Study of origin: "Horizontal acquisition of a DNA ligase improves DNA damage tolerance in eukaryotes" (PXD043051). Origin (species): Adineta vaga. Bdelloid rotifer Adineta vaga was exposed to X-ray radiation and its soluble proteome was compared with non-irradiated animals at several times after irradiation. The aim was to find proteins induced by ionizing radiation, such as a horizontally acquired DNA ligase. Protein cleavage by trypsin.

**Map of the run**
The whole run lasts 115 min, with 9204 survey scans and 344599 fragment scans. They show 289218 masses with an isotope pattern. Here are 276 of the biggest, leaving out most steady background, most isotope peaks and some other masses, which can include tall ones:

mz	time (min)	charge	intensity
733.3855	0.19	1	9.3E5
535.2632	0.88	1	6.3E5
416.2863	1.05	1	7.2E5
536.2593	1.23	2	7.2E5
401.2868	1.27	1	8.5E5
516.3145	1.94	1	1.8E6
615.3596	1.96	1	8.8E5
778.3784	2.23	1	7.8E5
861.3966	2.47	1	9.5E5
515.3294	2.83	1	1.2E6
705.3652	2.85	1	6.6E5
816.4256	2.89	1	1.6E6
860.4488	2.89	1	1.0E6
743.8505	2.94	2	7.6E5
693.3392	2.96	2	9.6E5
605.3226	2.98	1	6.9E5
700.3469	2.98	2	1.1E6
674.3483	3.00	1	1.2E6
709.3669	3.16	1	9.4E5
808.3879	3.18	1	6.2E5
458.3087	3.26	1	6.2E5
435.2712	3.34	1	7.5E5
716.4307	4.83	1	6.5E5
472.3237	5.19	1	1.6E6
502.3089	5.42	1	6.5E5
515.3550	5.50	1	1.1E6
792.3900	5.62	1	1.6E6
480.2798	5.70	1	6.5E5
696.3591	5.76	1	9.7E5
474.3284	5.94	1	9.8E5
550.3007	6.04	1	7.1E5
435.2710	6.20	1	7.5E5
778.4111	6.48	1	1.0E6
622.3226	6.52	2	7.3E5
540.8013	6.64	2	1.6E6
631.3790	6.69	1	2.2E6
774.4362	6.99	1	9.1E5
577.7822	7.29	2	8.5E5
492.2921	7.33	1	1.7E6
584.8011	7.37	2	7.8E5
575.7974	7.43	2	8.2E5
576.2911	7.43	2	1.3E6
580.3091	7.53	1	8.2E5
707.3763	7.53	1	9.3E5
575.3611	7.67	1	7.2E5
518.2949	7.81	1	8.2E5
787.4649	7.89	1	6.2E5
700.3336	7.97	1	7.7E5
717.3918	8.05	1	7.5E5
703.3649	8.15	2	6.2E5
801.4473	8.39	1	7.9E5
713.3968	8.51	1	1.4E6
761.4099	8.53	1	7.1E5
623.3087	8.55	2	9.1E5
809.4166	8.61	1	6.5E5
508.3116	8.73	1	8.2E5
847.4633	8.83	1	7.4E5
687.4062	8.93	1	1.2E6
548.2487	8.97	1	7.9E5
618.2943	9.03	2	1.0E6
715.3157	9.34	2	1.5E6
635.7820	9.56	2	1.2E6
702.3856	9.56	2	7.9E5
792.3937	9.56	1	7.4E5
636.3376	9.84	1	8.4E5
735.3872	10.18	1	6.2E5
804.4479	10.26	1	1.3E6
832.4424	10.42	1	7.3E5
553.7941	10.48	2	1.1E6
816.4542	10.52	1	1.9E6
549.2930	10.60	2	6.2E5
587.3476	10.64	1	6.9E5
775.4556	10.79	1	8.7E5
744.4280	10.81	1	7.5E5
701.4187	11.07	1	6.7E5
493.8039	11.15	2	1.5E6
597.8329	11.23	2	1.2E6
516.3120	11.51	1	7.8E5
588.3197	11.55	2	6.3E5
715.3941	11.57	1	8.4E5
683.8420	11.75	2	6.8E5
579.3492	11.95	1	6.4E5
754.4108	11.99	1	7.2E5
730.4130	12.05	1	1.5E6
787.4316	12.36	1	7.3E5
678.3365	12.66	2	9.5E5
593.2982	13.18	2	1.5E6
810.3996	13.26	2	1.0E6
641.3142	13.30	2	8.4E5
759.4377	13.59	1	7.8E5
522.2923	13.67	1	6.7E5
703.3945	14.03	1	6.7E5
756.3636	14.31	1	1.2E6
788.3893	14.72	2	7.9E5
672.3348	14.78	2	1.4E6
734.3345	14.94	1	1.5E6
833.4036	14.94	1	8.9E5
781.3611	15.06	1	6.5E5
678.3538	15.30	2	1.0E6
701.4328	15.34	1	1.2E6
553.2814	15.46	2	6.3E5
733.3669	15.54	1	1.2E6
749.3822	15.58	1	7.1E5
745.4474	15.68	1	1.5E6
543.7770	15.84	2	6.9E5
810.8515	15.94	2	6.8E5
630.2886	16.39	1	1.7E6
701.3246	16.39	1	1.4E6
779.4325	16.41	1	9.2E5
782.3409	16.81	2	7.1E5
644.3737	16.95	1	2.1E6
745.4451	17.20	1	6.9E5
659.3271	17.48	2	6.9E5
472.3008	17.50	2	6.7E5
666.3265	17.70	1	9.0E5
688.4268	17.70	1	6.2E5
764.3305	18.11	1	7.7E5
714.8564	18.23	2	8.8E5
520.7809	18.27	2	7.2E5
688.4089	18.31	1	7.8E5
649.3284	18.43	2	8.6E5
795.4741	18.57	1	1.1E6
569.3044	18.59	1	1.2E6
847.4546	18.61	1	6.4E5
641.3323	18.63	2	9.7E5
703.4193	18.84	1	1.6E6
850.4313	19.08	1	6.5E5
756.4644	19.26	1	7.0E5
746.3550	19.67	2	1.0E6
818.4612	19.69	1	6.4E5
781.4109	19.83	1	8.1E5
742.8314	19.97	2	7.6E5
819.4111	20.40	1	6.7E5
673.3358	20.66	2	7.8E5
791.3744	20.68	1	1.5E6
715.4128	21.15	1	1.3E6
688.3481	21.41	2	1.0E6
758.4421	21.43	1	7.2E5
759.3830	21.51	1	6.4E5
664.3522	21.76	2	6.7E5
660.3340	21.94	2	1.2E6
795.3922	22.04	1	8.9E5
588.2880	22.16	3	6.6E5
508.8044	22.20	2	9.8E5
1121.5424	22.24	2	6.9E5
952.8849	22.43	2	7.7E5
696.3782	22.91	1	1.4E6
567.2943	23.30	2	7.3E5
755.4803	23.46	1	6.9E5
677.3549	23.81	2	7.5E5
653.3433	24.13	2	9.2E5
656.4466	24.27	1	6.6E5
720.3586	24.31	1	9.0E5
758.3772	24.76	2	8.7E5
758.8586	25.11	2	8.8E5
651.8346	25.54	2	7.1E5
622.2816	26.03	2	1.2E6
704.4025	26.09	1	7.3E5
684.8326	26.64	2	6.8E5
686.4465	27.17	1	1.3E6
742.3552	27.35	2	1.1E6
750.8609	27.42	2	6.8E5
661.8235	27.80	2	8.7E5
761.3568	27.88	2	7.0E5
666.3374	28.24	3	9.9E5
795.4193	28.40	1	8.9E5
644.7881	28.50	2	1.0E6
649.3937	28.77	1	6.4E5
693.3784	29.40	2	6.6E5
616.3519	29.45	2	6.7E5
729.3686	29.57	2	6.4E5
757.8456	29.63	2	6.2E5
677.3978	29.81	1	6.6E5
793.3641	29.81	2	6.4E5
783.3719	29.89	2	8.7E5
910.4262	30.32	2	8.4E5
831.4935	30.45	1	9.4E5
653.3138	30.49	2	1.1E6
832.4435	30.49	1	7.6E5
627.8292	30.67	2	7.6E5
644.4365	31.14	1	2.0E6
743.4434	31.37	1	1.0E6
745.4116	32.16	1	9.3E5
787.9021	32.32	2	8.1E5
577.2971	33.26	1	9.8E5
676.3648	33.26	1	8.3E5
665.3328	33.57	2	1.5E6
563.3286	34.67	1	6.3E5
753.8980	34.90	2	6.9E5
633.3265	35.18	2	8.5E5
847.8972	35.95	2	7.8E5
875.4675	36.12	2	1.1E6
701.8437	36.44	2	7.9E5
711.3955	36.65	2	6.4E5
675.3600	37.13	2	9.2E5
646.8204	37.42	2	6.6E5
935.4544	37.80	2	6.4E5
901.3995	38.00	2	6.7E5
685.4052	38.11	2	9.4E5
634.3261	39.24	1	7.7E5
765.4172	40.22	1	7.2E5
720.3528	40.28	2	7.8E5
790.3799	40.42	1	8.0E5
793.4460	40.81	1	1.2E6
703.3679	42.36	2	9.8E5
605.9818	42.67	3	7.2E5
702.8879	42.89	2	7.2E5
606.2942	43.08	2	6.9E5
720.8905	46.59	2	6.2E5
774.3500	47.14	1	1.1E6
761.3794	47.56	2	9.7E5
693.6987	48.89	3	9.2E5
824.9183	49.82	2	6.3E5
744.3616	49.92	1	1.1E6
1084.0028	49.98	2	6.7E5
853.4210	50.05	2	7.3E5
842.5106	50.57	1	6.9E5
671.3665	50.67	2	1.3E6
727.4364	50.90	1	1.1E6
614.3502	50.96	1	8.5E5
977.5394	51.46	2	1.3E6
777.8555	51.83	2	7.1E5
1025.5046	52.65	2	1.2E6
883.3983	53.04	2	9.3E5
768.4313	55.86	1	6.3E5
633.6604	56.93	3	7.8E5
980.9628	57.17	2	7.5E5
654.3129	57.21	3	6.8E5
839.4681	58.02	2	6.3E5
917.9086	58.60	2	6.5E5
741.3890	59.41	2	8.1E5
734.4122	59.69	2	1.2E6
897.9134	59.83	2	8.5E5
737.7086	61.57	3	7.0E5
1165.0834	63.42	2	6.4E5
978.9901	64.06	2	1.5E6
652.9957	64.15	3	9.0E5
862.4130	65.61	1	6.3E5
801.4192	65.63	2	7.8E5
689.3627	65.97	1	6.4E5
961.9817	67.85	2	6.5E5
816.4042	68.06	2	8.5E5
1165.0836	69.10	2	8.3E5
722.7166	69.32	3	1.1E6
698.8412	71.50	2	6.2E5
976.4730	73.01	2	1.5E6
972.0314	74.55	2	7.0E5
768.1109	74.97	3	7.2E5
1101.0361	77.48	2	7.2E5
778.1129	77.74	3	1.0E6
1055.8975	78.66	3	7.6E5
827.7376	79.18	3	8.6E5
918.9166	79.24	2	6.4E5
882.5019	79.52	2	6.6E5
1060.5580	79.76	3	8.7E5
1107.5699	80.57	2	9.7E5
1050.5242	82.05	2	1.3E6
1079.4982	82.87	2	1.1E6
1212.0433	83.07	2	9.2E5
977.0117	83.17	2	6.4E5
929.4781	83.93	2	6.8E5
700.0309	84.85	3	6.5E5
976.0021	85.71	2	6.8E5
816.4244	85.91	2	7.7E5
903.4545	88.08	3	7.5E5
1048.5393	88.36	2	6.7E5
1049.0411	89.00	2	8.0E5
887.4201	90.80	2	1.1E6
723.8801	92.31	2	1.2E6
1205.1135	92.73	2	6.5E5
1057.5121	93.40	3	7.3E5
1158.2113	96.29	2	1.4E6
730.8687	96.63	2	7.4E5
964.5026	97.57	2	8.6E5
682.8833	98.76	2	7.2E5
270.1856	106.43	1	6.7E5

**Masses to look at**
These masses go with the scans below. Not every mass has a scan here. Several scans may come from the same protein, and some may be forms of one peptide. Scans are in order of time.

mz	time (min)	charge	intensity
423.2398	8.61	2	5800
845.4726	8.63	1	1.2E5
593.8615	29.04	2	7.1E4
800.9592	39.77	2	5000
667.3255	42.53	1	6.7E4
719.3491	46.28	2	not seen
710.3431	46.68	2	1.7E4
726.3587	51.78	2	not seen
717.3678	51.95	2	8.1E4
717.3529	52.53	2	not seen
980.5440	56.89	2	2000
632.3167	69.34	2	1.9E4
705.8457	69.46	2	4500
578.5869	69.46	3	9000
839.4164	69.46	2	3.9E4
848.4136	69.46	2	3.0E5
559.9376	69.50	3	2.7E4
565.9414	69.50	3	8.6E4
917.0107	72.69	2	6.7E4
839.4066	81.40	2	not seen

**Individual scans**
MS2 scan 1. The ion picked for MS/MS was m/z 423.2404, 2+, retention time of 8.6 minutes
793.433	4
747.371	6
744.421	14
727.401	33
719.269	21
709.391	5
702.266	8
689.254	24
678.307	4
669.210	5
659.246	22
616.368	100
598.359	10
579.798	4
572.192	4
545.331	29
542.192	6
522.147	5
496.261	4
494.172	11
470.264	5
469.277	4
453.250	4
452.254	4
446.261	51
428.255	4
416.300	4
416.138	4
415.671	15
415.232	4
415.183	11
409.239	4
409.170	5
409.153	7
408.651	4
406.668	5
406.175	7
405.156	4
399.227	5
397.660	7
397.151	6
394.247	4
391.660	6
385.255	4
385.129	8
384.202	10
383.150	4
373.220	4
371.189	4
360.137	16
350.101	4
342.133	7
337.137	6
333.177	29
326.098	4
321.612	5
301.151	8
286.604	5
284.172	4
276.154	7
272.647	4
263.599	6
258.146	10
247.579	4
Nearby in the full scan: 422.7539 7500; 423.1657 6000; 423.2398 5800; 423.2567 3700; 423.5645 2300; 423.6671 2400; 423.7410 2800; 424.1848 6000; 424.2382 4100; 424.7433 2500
Best candidate: TQAVLGEK
ID confidence: 0.99
Labelled peaks:
y2-H2O+: 258.146
y2+: 276.154
b3+: 301.151
y3+: 333.177
VLGE internal: 399.227
y4-H2O+: 428.255
y4+: 446.261
y5+: 545.331
y6-H2O+: 598.359
y6+: 616.368
y7-NH3+: 727.401
y7+: 744.421

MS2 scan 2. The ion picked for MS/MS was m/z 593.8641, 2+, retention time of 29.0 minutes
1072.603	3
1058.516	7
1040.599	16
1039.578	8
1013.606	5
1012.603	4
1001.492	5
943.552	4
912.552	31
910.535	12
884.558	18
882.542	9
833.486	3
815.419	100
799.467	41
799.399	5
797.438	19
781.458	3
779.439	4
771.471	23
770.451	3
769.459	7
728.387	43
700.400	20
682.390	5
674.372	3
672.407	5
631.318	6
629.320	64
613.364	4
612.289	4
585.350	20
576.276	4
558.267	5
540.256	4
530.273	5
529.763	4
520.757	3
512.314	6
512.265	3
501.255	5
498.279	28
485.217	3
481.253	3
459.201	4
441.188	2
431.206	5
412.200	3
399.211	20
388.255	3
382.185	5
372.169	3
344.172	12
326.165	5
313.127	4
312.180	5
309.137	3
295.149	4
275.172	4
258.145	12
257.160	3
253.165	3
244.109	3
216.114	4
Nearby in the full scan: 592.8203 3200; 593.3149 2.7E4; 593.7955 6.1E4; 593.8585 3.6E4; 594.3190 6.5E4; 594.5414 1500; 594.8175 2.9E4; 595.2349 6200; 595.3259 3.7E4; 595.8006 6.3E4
Best candidate: IRELTSVIQK
ID confidence: 0.99
Labelled peaks:
b2-NH3+: 253.165
y2-H2O+: 257.160
y2-NH3+: 258.145
y2+: 275.172
y3+: 388.255
b4+: 512.314
precursor-NH3++: 585.350
b5+: 613.364
a6+: 672.407
b6-H2O+: 682.390
b6+: 700.400
y7-NH3+: 771.471
b7-H2O+: 781.458
b7+: 799.467
a8+: 884.558
b8+: 912.552
b9+: 1040.599
Further peaks fit a co-eluting peptide: GAGWSVMVSHR (2+, m/z 593.79): y2+ 312.180, b4+ 372.169, y3+ 399.211, b5+ 459.201, y4+ 498.279, b6+ 558.267, y5+ 629.320, y6+ 728.387, y7+ 815.419, y8+ 1001.492, y9+ 1058.516

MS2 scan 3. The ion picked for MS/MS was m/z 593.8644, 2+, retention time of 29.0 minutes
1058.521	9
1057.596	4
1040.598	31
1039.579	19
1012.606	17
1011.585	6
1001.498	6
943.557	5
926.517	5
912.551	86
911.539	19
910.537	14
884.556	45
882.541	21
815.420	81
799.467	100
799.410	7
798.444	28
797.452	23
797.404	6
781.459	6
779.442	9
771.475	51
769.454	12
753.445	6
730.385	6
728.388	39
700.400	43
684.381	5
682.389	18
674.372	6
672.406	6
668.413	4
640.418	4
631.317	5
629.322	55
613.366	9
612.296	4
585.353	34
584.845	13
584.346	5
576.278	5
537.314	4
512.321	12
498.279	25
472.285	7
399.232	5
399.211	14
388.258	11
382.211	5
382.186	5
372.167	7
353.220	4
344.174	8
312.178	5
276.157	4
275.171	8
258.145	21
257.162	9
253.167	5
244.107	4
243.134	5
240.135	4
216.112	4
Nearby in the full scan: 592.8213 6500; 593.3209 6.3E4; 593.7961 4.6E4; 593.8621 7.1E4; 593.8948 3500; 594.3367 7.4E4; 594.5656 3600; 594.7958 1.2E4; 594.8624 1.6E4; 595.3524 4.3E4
Same precursor as scan 2 and at about the same time. Recurring here: that scan's b4+, b5+, b6+, b7+, b8+, b9+, y2+ and y3+.
Best candidate: IRELTSVIQK
ID confidence: 0.99
Labelled peaks:
EL internal: 243.134
b2-NH3+: 253.167
y2-H2O+: 257.162
y2-NH3+: 258.145
y2+: 275.171
b3-NH3+: 382.211
y3+: 388.258
b3+: 399.232
b4+: 512.321
y9++: 537.314
precursor-H2O++: 584.845
precursor-NH3++: 585.353
b5+: 613.366
a6+: 672.406
b6-H2O+: 682.389
b6+: 700.400
y7-NH3+: 771.475
b7-H2O+: 781.459
b7+: 799.467
a8+: 884.556
b8+: 912.551
b9+: 1040.598
Further peaks fit a co-eluting peptide: GAGWSVMVSHR (2+, m/z 593.79): y2+ 312.178, b4+ 372.167, y3+ 399.211, y4+ 498.279, y5+ 629.322, y6+ 728.388, y7+ 815.420, y8+ 1001.498, y9+ 1058.521

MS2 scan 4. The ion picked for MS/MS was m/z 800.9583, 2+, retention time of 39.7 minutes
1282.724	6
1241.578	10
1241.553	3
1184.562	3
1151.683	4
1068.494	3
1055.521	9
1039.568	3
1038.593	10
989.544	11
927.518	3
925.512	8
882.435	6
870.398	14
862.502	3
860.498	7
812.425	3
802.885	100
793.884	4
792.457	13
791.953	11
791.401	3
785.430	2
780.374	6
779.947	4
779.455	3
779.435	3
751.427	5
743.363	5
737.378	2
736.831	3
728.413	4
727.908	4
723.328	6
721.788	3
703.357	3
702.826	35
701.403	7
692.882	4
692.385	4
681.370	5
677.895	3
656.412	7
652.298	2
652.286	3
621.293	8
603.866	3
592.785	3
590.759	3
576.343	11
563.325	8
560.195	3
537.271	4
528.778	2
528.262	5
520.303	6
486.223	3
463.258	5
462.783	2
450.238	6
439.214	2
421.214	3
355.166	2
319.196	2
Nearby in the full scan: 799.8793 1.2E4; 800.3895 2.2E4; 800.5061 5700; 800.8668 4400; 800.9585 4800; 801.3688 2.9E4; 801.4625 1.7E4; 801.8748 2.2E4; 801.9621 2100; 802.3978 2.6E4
Best candidate: VTPQRTEIIIMATK
ID confidence: 0.99
Labelled peaks:
y3+: 319.196
y4+: 450.238
b8++: 463.258
y5+: 563.325
b10++: 576.343
y12-NH3++: 692.385
y12-NH3++ iso1: 692.882
b13++: 727.908
b13++ iso1: 728.413
y13++: 751.427
precursor-H2O++: 791.953
precursor-NH3++: 792.457
b7+: 812.425
b8+: 925.512
b9+: 1038.593
b10+: 1151.683
b11+: 1282.724

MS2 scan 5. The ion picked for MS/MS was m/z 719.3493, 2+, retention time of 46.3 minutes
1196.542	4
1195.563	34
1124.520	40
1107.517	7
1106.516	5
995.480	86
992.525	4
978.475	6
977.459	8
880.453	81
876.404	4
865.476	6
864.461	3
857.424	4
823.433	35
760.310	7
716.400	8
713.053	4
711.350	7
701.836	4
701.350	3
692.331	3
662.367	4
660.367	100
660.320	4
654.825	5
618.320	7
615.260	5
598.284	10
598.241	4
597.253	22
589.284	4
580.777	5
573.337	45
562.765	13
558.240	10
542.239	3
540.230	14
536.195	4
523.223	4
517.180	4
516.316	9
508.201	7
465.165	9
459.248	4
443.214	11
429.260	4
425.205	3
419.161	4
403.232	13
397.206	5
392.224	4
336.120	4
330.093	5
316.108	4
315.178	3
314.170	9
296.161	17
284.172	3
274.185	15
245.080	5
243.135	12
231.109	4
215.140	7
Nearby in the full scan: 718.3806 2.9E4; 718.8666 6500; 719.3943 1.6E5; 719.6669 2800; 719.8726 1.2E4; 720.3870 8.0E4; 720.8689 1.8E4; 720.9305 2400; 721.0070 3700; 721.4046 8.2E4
Best candidate: ELAEDGYSGLEVR
ID confidence: 0.99
Labelled peaks:
a2+: 215.140
b2+: 243.135
y2+: 274.185
b3-H2O+: 296.161
b3+: 314.170
DGY internal: 336.120
y3+: 403.232
b4-H2O+: 425.205
b4+: 443.214
EDGY internal: 465.165
y4+: 516.316
b5-H2O+: 540.230
b5+: 558.240
y10++: 562.765
y5+: 573.337
y11-H2O++: 589.284
b6-H2O+: 597.253
y11++: 598.284
b6+: 615.260
y12++: 654.825
y6+: 660.367
b7-H2O+: 760.310
y7+: 823.433
y8+: 880.453
y9-H2O+: 977.459
y9+: 995.480
y10-H2O+: 1106.516
y10-H2O+ iso1: 1107.517
y10+: 1124.520
y11+: 1195.563

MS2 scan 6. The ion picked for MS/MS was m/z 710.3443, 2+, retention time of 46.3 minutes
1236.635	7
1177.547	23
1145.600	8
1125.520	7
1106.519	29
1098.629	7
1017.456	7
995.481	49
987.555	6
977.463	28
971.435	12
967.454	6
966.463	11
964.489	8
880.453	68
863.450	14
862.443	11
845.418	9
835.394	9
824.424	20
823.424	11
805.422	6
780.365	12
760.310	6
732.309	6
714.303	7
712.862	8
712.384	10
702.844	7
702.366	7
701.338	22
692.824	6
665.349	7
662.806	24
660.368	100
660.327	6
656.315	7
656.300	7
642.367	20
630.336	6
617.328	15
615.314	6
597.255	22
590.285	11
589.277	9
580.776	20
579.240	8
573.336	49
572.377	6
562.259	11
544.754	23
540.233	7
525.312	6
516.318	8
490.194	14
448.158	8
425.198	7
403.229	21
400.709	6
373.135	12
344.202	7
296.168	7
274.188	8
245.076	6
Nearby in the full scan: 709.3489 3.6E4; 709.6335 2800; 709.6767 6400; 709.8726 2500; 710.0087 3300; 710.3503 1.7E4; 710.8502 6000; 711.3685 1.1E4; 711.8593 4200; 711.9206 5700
Against scan 5, the neutral mass is about 18.01 Da lighter. Shared peaks include scan 5's y2+, y3+, y4+, y5+, y6+, y7+, y8+ and y9+. Shifted by that mass: that scan's b4+ to 425.198, b5+ to 540.233, b6+ to 597.255, y10+ to 1106.519, y11+ to 1177.547.
Best candidate: ELAE(-18.01)DGYSGLEVR
ID confidence: 0.75
Next best: ELAED(-18.01)GYSGLEVR (prob. 0.10)
Same sequence; the site is what is uncertain.
Labelled peaks for the leading candidate:
y2+: 274.188
y3+: 403.229
b4+: 425.198
y4+: 516.318
b5+: 540.233
y10-H2O++: 544.754
y5+: 573.336
b6-H2O+: 579.240
y11++: 589.277
b6+: 597.255
y6-H2O+: 642.367
y6+: 660.368
precursor-H2O++: 701.338
b7+: 760.310
y7-H2O+: 805.422
y7+: 823.424
y8-H2O+: 862.443
y8+: 880.453
y9-H2O+: 977.463
y9+: 995.481
b10+: 1017.456
y10+: 1106.519
y11+: 1177.547

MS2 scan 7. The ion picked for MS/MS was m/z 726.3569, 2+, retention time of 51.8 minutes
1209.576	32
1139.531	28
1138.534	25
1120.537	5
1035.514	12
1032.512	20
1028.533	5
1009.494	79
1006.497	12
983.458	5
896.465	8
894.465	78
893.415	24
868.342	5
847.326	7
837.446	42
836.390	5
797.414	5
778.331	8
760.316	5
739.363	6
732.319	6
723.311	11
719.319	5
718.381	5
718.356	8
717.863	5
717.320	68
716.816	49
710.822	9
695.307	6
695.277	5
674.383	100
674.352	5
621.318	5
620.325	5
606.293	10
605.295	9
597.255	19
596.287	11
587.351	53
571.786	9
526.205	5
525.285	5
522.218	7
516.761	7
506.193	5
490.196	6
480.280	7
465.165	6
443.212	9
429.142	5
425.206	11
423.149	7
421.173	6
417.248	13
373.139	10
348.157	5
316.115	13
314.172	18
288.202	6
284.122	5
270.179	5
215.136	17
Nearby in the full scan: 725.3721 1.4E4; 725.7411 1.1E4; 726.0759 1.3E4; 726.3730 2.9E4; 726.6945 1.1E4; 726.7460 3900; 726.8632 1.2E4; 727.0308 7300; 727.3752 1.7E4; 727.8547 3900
Best candidate: ELAEDGYSGLEIR
ID confidence: 0.99
Labelled peaks:
a2+: 215.136
y2+: 288.202
b3+: 314.172
AED internal: 316.115
y3+: 417.248
DGYS internal: 423.149
b4-H2O+: 425.206
b4+: 443.212
EDGY internal: 465.165
y5+: 587.351
y11-H2O++: 596.287
b6-H2O+: 597.255
y11++: 605.295
y6+: 674.383
b7-H2O+: 760.316
b7+: 778.331
y7+: 837.446
y8+: 894.465
y9+: 1009.494
y10-H2O+: 1120.537
y10+: 1138.534
y10+ iso1: 1139.531
y11+: 1209.576

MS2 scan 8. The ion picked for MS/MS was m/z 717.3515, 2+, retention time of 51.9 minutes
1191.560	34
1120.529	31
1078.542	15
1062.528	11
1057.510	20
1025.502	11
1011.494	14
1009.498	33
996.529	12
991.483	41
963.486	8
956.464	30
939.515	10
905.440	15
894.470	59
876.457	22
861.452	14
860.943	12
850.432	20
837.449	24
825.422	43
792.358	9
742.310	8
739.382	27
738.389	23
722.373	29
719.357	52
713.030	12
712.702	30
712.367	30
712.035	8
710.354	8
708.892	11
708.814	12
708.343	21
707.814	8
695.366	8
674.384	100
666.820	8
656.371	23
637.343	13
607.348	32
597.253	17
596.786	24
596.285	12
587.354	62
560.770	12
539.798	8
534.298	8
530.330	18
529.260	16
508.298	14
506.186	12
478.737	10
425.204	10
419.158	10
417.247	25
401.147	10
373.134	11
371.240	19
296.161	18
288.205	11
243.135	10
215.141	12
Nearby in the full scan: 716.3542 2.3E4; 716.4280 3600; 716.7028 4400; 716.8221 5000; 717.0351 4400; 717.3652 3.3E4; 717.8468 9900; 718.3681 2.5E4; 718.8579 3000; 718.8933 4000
Compared with scan 7, this peptide measures about 18.01 Da lighter. The peaks in common include that scan's y2+, y3+, y5+, y6+, y7+ and y8+. Moved by the same mass, divided by the ion's charge: that scan's y9+ to 991.483, y10+ to 1120.529, y11+ to 1191.560, y11++ to 596.285.
Best candidate: ELAED(-18.01)GYSGLEIR
ID confidence: 0.75
Next best: ELAE(-18.01)DGYSGLEIR (prob. 0.15)
Same sequence; the site is what is uncertain.
Labelled peaks for the leading candidate:
a2+: 215.141
b2+: 243.135
y2+: 288.205
b3-H2O+: 296.161
y3+: 417.247
b4-H2O+: 425.204
y4+: 530.330
y10++: 560.770
y5+: 587.354
y11++: 596.285
b6+: 597.253
y6-H2O+: 656.371
y6+: 674.384
precursor-H2O++: 708.343
b7-H2O+: 742.310
y7+: 837.449
y8-H2O+: 876.457
y8+: 894.470
y9+: 991.483
y10+: 1120.529
y11+: 1191.560

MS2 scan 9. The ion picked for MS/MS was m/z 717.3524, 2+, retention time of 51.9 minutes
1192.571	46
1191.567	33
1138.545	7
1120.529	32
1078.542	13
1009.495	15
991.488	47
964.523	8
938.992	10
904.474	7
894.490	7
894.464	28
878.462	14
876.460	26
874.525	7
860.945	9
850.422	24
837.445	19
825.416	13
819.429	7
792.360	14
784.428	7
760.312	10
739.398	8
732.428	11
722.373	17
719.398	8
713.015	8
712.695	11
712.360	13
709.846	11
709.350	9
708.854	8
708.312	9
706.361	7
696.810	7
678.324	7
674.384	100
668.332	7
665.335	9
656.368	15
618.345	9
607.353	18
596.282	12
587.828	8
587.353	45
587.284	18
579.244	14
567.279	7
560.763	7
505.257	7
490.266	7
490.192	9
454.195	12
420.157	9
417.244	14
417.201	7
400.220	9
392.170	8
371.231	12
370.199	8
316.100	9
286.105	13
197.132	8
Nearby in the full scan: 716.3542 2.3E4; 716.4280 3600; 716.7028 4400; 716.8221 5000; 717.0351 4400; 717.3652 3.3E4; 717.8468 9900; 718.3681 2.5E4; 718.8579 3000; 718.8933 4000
Best candidate: no confident match

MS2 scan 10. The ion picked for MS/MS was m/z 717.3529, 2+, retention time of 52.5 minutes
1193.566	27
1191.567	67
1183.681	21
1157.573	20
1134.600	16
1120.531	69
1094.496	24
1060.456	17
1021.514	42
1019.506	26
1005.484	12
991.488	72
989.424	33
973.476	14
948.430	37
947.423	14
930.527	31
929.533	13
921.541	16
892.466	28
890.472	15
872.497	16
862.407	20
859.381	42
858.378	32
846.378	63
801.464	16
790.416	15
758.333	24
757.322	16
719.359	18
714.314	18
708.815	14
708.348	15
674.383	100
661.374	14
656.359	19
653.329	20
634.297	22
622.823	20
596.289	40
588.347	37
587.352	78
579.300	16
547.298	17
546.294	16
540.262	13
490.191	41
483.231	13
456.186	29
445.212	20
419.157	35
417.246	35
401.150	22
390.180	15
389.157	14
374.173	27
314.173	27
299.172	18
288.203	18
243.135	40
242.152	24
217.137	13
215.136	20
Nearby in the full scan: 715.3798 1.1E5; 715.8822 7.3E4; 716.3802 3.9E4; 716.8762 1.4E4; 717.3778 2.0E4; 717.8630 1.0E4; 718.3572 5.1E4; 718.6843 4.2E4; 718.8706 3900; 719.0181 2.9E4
Relative to scan 7, the neutral mass is about 18.01 Da lighter. Shared peaks include that scan's b3+, y2+, y3+, y5+ and y6+. Shifted by that mass, divided by the ion's charge: scan 7's y9+ to 991.488, y10+ to 1120.531, y11+ to 1191.567, y11++ to 596.289.
Best candidate: ELAED(-18.01)GYSGLEIR
ID confidence: 0.85
Labelled peaks:
b2+: 243.135
y2+: 288.203
b3+: 314.173
y3+: 417.246
y5+: 587.352
y11++: 596.289
y6+: 674.383
precursor-H2O++: 708.348
y9-H2O+: 973.476
y9+: 991.488
y10+: 1120.531
y11+: 1191.567

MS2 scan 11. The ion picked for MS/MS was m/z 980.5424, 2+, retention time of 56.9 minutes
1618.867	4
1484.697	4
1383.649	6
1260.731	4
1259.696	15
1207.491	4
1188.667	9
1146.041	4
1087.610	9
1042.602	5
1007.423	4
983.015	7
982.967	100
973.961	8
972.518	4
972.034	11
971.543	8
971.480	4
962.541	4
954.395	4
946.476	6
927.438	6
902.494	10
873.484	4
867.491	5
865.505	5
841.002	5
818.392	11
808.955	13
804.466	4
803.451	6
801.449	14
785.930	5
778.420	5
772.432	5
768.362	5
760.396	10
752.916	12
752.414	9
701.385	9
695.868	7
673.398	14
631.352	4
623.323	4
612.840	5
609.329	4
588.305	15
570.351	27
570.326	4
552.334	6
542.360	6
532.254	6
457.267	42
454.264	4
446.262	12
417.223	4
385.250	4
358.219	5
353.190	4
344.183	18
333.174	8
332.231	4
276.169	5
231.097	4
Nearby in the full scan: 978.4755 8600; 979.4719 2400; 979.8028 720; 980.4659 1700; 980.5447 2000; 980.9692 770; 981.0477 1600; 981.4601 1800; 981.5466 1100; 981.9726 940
Best candidate: TEIIIMATK(+57.02)TQQVLGEK
ID confidence: 0.90
Labelled peaks:
b2+: 231.097
y3+: 333.174
b3+: 344.183
IIM internal: 358.219
y4+: 446.262
b4+: 457.267
a5+: 542.360
b5-H2O+: 552.334
b5+: 570.351
y6+: 673.398
y12++: 695.868
b6+: 701.385
y13++: 752.414
y13++ iso1: 752.916
b7+: 772.432
y7+: 801.449
y14++: 808.955
y15++: 865.505
b8+: 873.484
y8+: 902.494
precursor-H2O++: 971.543
precursor-NH3++: 972.034
y9+: 1087.610
y10+: 1188.667
y11+: 1259.696

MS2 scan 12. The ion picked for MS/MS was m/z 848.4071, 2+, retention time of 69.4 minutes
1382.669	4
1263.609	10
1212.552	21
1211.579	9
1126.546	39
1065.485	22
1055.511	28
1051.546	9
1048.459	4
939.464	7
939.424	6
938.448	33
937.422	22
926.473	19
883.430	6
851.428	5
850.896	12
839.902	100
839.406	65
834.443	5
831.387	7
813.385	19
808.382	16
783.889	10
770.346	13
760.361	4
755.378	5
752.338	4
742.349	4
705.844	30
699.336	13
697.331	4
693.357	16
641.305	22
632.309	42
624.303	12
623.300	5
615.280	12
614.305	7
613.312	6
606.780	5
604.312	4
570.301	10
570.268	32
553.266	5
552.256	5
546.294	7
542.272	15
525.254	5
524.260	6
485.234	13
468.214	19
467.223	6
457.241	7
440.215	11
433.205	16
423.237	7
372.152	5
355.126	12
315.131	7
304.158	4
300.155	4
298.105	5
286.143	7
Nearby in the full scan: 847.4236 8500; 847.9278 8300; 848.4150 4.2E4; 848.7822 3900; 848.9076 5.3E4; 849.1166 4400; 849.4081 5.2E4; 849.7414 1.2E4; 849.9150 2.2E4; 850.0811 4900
Best candidate: EGVFHAELNEFFTR
ID confidence: 0.99
Labelled peaks:
b3+: 286.143
y3+: 423.237
b4+: 433.205
a5+: 542.272
b5-H2O+: 552.256
b5+: 570.268
y4+: 570.301
a6+: 613.312
b6-H2O+: 623.300
y10++: 632.309
b6+: 641.305
y11-NH3++: 697.331
y11++: 705.844
a7+: 742.349
b7-H2O+: 752.338
y12++: 755.378
b7+: 770.346
y13++: 783.889
y6+: 813.385
precursor-H2O++: 839.406
precursor-NH3++: 839.902
b8+: 883.430
y7+: 926.473
y8+: 1055.511
y9+: 1126.546
y10+: 1263.609

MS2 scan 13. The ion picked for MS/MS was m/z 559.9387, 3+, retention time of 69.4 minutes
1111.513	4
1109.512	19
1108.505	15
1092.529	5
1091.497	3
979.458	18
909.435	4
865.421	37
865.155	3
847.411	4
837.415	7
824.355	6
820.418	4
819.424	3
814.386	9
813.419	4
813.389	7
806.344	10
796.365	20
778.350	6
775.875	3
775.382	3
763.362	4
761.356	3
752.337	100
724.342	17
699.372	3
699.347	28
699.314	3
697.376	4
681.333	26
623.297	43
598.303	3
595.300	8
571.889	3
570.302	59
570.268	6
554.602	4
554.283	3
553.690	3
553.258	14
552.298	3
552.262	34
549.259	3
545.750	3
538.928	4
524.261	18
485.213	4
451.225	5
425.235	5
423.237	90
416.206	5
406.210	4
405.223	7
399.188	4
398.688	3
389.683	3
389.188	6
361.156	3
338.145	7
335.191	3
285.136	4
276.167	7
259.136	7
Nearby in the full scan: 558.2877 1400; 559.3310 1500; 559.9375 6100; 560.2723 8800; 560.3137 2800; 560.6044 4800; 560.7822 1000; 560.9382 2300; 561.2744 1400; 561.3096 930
Compared with scan 12, this peptide measures about 18.01 Da lighter. The peaks in common include scan 12's b5+, y3+, y4+ and y6+. Moved by the same mass: that scan's b7+ to 752.337, b8+ to 865.421.
Best candidate: EGVFHAE(-18.01)LNEFFTR
ID confidence: 0.90
Labelled peaks:
y2+: 276.167
FH internal: 285.136
y6-NH3++: 398.688
y3-H2O+: 405.223
y3-NH3+: 406.210
y3+: 423.237
b10-H2O++: 545.750
b5-H2O+: 552.262
y4-H2O+: 552.298
b5+: 570.268
y4+: 570.302
y5-H2O+: 681.333
y5+: 699.347
a7+: 724.342
b7+: 752.337
y6-NH3+: 796.365
y6+: 813.389
b8-H2O+: 847.411
b8+: 865.421
b9+: 979.458
b10+: 1108.505
b10+ iso1: 1109.512

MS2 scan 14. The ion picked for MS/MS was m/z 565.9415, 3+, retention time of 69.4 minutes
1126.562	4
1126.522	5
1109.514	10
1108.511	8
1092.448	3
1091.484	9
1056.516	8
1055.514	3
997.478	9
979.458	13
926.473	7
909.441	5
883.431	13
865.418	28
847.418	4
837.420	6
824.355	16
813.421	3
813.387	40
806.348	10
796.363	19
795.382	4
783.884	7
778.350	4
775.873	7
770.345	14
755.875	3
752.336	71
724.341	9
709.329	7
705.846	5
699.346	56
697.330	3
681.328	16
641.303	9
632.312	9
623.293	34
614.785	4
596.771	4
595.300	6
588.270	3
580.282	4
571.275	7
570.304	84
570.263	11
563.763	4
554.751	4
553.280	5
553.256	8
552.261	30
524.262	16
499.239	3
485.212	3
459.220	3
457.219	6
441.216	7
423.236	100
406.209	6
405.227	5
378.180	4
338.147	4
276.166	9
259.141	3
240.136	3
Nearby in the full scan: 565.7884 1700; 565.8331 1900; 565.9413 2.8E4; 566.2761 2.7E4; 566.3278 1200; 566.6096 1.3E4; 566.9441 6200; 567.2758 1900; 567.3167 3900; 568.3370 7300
The same neutral mass as scan 12, in a different charge state and at about the same time. Recurring here: scan 12's y4+, y6+, y7+, y8+, y9+, y10++, y11++ and y13++.
Best candidate: EGVFHAELNEFFTR
ID confidence: 0.99
Labelled peaks:
y2-NH3+: 259.141
y2+: 276.166
HAE internal: 338.147
y3-H2O+: 405.227
y3-NH3+: 406.209
y3+: 423.236
FHAE internal: 485.212
b9++: 499.239
b5-H2O+: 552.261
y4-NH3+: 553.280
b10-H2O++: 554.751
b10++: 563.763
b5+: 570.263
y4+: 570.304
b6-H2O+: 623.293
y10++: 632.312
b6+: 641.303
y5-H2O+: 681.328
y11-NH3++: 697.330
y5+: 699.346
y11++: 705.846
b7-H2O+: 752.336
b7+: 770.345
y13++: 783.884
y6-H2O+: 795.382
y6-NH3+: 796.363
y6+: 813.387
b8-H2O+: 865.418
b8+: 883.431
y7-NH3+: 909.441
y7+: 926.473
b9-H2O+: 979.458
b9+: 997.478
y8+: 1055.514
b10-H2O+: 1108.511
y9-NH3+: 1109.514
b10+: 1126.522
y9+: 1126.562

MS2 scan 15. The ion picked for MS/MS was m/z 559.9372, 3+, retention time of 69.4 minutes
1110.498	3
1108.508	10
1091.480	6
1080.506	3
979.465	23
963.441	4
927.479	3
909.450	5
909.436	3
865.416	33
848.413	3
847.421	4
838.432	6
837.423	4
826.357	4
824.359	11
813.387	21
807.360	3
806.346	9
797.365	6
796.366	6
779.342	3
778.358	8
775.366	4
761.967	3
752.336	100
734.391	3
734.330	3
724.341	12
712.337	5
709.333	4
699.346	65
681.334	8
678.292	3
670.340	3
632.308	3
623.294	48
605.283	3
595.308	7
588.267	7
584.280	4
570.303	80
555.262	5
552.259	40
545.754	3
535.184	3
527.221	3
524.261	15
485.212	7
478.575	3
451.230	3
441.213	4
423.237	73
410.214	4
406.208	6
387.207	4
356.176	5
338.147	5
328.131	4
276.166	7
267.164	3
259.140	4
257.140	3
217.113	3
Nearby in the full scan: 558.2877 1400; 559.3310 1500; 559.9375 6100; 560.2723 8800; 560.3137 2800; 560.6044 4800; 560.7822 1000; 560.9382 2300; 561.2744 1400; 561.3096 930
Relative to scan 12, this peptide measures about 18.01 Da lighter. The peaks in common include that scan's y3+, y4+, y6+ and y10++. Moved by the same mass: that scan's b5+ to 552.259, b6+ to 623.294, b7+ to 752.336, b8+ to 865.416.
Best candidate: (-18.01)-EGVFHAELNEFFTR
ID confidence: 0.75
Labelled peaks:
y2-NH3+: 259.140
y2+: 276.166
HAE internal: 338.147
y3-NH3+: 406.208
y3+: 423.237
HAEL internal: 451.230
FHAE internal: 485.212
a5+: 524.261
b10-H2O++: 545.754
b5+: 552.259
y9-NH3++: 555.262
y4+: 570.303
b6-H2O+: 605.283
b6+: 623.294
y10++: 632.308
y5-H2O+: 681.334
y5+: 699.346
a7+: 724.341
b7-H2O+: 734.330
b7+: 752.336
y13-NH3++: 775.366
y6-NH3+: 796.366
y6-NH3+ iso1: 797.365
y6+: 813.387
a8+: 837.423
b8-H2O+: 847.421
b8+: 865.416
y7-NH3+: 909.450
b9+: 979.465
a10+: 1080.506
b10-NH3+: 1091.480
b10+: 1108.508

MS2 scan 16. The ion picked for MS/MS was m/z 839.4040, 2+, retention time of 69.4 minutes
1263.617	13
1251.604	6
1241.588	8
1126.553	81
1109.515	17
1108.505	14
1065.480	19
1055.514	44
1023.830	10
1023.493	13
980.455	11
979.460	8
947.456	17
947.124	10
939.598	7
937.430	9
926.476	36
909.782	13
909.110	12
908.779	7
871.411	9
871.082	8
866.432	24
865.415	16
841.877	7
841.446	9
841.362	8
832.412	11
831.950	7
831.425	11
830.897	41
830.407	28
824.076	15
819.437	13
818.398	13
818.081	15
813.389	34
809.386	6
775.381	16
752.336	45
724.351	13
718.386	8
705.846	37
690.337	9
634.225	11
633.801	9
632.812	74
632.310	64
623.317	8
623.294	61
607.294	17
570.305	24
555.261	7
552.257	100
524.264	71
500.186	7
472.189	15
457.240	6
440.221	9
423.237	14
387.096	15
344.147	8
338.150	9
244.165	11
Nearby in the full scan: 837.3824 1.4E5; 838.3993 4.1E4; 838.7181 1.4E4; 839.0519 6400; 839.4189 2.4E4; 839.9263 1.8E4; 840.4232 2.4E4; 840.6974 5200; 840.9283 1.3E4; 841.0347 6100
Compared with scan 12, this peptide measures about 18.01 Da lighter. Shared peaks include scan 12's y4+, y6+, y7+, y8+, y9+, y10+, y10++ and y11++. Moved by the same mass: scan 12's b5+ to 552.257, b6+ to 623.294, b7+ to 752.336, b8+ to 865.415.
Best candidate: (-18.01)-EGVFHAELNEFFTR
ID confidence: 0.65
Labelled peaks:
y3+: 423.237
a5+: 524.264
b5+: 552.257
y9-NH3++: 555.261
y4+: 570.305
b6+: 623.294
y10++: 632.310
y10++ iso1: 632.812
y11++: 705.846
b7+: 752.336
y13-NH3++: 775.381
y6+: 813.389
precursor-H2O++: 830.407
precursor-NH3++: 830.897
b8+: 865.415
y7+: 926.476
b9+: 979.460
y8+: 1055.514
b10+: 1108.505
b10+ iso1: 1109.515
y9+: 1126.553
y10+: 1263.617

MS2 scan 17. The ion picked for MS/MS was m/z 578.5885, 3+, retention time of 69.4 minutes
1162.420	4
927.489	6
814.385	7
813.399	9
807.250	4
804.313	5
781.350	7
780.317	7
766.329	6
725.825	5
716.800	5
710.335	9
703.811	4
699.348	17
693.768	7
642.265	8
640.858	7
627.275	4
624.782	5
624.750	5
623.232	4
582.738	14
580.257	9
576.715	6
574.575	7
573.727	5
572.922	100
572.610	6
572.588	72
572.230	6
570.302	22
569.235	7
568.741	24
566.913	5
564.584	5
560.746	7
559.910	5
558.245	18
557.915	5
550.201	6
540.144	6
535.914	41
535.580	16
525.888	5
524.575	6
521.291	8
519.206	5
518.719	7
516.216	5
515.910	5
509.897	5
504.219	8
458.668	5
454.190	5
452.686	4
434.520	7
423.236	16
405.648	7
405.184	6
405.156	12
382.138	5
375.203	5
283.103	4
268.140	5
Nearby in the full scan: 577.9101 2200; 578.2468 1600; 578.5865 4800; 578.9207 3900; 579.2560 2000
Best candidate: EGVFHAELNEFFTR, carrying a calcium ion in place of two protons (+37.947 Da) at an undetermined site
ID confidence: 0.40
Labelled peaks:
y3+: 423.236
y13+++: 535.580
y4+: 570.302
precursor-H2O+++: 572.588
precursor-NH3+++: 572.922
b10-H2O++: 573.727
b10++: 582.738
y5+: 699.348
b13++: 780.317
y6+: 813.399

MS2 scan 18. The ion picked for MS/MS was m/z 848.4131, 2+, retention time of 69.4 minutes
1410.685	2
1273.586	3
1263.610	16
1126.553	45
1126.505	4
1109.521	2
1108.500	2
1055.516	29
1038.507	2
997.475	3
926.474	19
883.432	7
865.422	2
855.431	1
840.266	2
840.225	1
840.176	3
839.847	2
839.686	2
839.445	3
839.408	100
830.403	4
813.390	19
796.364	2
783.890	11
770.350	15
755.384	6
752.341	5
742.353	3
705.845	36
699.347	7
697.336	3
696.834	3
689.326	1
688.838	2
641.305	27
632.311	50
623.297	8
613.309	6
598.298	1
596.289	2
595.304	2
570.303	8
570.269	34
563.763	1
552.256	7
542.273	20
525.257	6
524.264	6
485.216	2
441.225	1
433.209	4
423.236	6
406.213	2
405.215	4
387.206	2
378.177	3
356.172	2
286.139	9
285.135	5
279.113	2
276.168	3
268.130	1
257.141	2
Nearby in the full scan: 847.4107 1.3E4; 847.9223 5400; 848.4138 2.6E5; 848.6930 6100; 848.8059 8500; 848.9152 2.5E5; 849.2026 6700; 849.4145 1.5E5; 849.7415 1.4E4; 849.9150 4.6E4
Same neutral mass as scan 14, in a different charge state and at about the same time. Recurring here: scan 14's y5+, y6+, y7+, y8+, y9+, y10++, y11++ and y13++.
Best candidate: EGVFHAELNEFFTR
ID confidence: 0.99
Labelled peaks:
FH-CO internal: 257.141
b3-H2O+: 268.130
y2+: 276.168
FH internal: 285.135
b3+: 286.139
FHA internal: 356.172
a4+: 405.215
y3-NH3+: 406.213
y3+: 423.236
b4+: 433.209
GVFH internal: 441.225
FHAE internal: 485.216
a5+: 542.273
b5-H2O+: 552.256
b10++: 563.763
b5+: 570.269
y4+: 570.303
a6+: 613.309
b6-H2O+: 623.297
y10++: 632.311
b6+: 641.305
y11-H2O++: 696.834
y11-NH3++: 697.336
y5+: 699.347
y11++: 705.845
a7+: 742.353
b7-H2O+: 752.341
y12++: 755.384
b7+: 770.350
y13++: 783.890
y6-NH3+: 796.364
y6+: 813.390
precursor-H2O++: 839.408
b8-H2O+: 865.422
b8+: 883.432
y7+: 926.474
b9+: 997.475
y8+: 1055.516
b10-H2O+: 1108.500
y9-NH3+: 1109.521
y9+: 1126.553
y10+: 1263.610
b11+: 1273.586
y11+: 1410.685

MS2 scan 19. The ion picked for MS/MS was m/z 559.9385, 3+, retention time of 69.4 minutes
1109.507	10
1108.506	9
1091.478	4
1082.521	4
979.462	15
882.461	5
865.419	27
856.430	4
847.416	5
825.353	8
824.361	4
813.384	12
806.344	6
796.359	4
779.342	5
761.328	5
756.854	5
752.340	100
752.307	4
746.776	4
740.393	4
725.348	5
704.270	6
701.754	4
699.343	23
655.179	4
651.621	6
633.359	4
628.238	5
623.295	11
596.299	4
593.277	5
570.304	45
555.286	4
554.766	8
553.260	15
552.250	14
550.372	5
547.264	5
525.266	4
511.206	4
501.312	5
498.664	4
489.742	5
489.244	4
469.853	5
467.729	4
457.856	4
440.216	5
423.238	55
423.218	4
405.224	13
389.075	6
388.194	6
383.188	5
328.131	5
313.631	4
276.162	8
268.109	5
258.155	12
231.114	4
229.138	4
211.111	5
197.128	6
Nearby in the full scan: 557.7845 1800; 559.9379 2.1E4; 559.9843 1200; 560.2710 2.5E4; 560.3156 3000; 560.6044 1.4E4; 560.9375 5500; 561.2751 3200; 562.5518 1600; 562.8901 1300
Against scan 12, the neutral mass is about 18.01 Da lighter. Recurring here: scan 12's y3+, y4+ and y6+. Shifted by that mass: that scan's b5+ to 552.250, b6+ to 623.295, b7+ to 752.340, b8+ to 865.419.
Best candidate: (-18.01)-EGVFHAELNEFFTR
ID confidence: 0.70
Labelled peaks:
y2-H2O+: 258.155
y2+: 276.162
y3-H2O+: 405.224
y3+: 423.238
b5+: 552.250
b10++: 554.766
y4+: 570.304
b6+: 623.295
y5+: 699.343
b7+: 752.340
y6-NH3+: 796.359
y6+: 813.384
b8-H2O+: 847.416
b8+: 865.419
b9+: 979.462
b10-NH3+: 1091.478
b10+: 1108.506
y9-NH3+: 1109.507

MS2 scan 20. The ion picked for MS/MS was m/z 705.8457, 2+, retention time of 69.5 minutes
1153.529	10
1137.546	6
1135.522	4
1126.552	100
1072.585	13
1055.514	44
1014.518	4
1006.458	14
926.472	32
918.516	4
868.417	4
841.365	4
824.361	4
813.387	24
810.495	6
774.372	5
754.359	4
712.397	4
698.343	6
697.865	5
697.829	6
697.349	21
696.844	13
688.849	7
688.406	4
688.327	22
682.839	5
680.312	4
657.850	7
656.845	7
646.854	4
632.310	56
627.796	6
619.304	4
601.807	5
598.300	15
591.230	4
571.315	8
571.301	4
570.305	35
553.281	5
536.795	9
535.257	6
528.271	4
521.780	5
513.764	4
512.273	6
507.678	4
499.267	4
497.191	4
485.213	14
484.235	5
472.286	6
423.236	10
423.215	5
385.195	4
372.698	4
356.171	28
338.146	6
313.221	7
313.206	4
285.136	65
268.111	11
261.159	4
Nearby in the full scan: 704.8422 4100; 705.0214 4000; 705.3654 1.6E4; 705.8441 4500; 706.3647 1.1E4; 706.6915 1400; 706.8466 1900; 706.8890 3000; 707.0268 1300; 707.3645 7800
Relative to scan 12, the neutral mass is about 285.12 Da lighter. The peaks in common include that scan's y3+, y4+, y6+, y7+, y8+, y9+ and y10++. Moved by the same mass: that scan's b7+ to 485.213 (b4+ here), b8+ to 598.300 (b5+ here).
Best candidate: FHAELNEFFTR
ID confidence: 0.99
Labelled peaks:
b2+: 285.136
HAE internal: 338.146
b3+: 356.171
y3+: 423.236
b4+: 485.213
y4-NH3+: 553.281
y4+: 570.305
b5+: 598.300
y10++: 632.310
precursor-H2O++: 696.844
precursor-H2O++ iso1: 697.349
y6+: 813.387
b7-NH3+: 824.361
y7+: 926.472
y8+: 1055.514
y9+: 1126.552
b9+: 1135.522

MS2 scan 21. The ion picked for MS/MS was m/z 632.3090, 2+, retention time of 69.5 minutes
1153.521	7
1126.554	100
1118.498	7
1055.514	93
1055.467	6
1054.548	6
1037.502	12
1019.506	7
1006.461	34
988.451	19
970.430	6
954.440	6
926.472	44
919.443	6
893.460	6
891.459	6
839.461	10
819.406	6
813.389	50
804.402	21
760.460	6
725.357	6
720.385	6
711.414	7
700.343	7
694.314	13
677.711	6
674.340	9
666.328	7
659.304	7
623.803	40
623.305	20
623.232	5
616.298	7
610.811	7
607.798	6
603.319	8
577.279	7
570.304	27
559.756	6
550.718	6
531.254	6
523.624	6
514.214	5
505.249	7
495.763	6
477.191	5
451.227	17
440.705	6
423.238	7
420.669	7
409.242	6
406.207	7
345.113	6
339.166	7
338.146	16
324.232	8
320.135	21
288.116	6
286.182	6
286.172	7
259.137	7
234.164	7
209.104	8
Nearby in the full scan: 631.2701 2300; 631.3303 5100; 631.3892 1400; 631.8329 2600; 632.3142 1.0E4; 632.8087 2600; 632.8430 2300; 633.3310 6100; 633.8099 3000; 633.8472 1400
Relative to scan 20, this peptide measures about 147.07 Da lighter. The peaks in common include scan 20's y3+, y4+, y6+, y7+, y8+ and y9+. Moved by the same mass: that scan's b3+ to 209.104 (b2+ here), b4+ to 338.146 (b3+ here), b5+ to 451.227 (b4+ here), b9+ to 988.451 (b8+ here).
Best candidate: HAELNEFFTR
ID confidence: 0.99
Labelled peaks:
b2+: 209.104
y2-NH3+: 259.137
b3-H2O+: 320.135
b3+: 338.146
y3-NH3+: 406.207
y3+: 423.238
b4+: 451.227
y4+: 570.304
precursor-H2O++: 623.305
b6+: 694.314
y6+: 813.389
y7+: 926.472
b8+: 988.451
y8-H2O+: 1037.502
y8+: 1055.514
y9+: 1126.554

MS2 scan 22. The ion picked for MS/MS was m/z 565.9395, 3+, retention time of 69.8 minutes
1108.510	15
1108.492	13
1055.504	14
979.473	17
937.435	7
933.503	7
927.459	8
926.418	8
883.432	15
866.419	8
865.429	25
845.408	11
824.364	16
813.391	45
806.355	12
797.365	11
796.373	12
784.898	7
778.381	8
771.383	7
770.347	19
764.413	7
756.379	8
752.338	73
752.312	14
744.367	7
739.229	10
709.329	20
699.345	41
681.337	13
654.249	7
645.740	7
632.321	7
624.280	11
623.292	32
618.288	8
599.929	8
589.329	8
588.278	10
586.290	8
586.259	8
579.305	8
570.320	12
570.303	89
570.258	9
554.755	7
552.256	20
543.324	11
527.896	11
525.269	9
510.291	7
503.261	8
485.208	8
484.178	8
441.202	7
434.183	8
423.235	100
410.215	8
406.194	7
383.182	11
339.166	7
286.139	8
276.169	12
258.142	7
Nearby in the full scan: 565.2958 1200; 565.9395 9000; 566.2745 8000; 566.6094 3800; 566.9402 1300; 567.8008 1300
The same neutral mass as scan 12, in a different charge state and at about the same time. Shared peaks include scan 12's b3+, b5+, b7+, b8+, y3+, y4+, y6+ and y8+.
Best candidate: EGVFHAELNEFFTR
ID confidence: 0.99
Labelled peaks:
a3+: 258.142
y2+: 276.169
b3+: 286.139
y3+: 423.235
b5-H2O+: 552.256
b10-H2O++: 554.755
b5+: 570.258
y4+: 570.303
b6-H2O+: 623.292
y5-H2O+: 681.337
y5+: 699.345
b7-H2O+: 752.338
b7+: 770.347
y6-NH3+: 796.373
y6+: 813.391
b8-H2O+: 865.429
b8+: 883.432
b9-H2O+: 979.473
y8+: 1055.504
b10-H2O+: 1108.510

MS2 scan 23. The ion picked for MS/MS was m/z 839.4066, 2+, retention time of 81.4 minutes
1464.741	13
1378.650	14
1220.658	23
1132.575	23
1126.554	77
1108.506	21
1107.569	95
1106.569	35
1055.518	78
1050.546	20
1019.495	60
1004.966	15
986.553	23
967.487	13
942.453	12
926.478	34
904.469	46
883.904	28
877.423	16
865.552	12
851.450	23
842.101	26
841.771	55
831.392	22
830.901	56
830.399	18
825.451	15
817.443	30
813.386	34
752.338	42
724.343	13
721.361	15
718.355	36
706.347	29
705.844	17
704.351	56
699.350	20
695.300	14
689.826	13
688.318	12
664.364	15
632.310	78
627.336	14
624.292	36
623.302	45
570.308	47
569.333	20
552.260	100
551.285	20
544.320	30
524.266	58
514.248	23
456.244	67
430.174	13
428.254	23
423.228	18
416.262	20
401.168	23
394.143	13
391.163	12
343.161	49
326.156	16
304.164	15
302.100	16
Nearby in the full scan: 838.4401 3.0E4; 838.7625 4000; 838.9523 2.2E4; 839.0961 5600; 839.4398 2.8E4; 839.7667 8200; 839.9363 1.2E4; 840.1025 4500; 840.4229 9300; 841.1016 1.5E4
Against scan 22, this peptide measures about 18.00 Da lighter. Shared peaks include scan 22's y3+, y4+, y5+, y6+ and y8+. Shifted by that mass: that scan's b5+ to 552.260, b7+ to 752.338.
Best candidate: (-18.01)-EGVFHAELNEFFTR
ID confidence: 0.65
Labelled peaks:
GVF internal: 304.164
NEF internal: 391.163
y3+: 423.228
a5+: 524.266
b5+: 552.260
y4+: 570.308
b6+: 623.302
y10++: 632.310
y5+: 699.350
y11++: 705.844
y11++ iso1: 706.347
a7+: 724.343
b7+: 752.338
y6+: 813.386
precursor-H2O++: 830.399
precursor-NH3++: 830.901
y7+: 926.478
y8+: 1055.518
b10+: 1108.506
y9+: 1126.554

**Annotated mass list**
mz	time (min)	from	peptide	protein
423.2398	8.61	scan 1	TQAVLGEK	40S ribosomal protein S3 (B3G4T1)
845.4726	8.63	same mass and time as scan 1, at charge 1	TQAVLGEK	40S ribosomal protein S3 (B3G4T1)
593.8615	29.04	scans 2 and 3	IRELTSVIQK	40S ribosomal protein S3 (B3G4T1)
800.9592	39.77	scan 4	VTPQRTEIIIMATK	40S ribosomal protein S3 (B3G4T1)
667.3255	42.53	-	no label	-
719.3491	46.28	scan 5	ELAEDGYSGLEVR	a variant or close relative of 40S ribosomal protein S3 (B3G4T1)
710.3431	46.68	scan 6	ELAE(-18.01)DGYSGLEVR (site uncertain)	a variant or close relative of 40S ribosomal protein S3 (B3G4T1)
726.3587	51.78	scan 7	ELAEDGYSGLEIR	40S ribosomal protein S3 (B3G4T1)
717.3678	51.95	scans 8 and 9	ELAED(-18.01)GYSGLEIR (site uncertain)	40S ribosomal protein S3 (B3G4T1)
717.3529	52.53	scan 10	ELAED(-18.01)GYSGLEIR	40S ribosomal protein S3 (B3G4T1)
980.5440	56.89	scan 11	TEIIIMATK(+57.02)TQQVLGEK	a variant or close relative of 40S ribosomal protein S3 (B3G4T1)
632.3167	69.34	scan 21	HAELNEFFTR	40S ribosomal protein S3 (B3G4T1)
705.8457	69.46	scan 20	FHAELNEFFTR	40S ribosomal protein S3 (B3G4T1)
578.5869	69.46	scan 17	EGVFHAELNEFFTR with a calcium ion in place of two protons (+37.947 Da); the site is not settled (only a guess)	40S ribosomal protein S3 (B3G4T1), if the peptide is right
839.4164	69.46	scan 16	(-18.01)-EGVFHAELNEFFTR (uncertain)	40S ribosomal protein S3 (B3G4T1), if the peptide is right
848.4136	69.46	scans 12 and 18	EGVFHAELNEFFTR	40S ribosomal protein S3 (B3G4T1)
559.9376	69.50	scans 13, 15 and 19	EGVFHAE(-18.01)LNEFFTR	40S ribosomal protein S3 (B3G4T1)
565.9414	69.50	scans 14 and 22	EGVFHAELNEFFTR	40S ribosomal protein S3 (B3G4T1)
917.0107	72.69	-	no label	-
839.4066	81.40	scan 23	(-18.01)-EGVFHAELNEFFTR (uncertain)	40S ribosomal protein S3 (B3G4T1), if the peptide is right

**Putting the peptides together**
- Scans 1, 2, 3, 4, 5, 6, 7, 8, 10, 11, 12, 13, 14, 18, 20, 21 and 22: 9 peptides of 40S ribosomal protein S3 (B3G4T1, Adineta vaga) or of its close relatives. Scans 15, 16, 17, 19 and 23 may belong here too.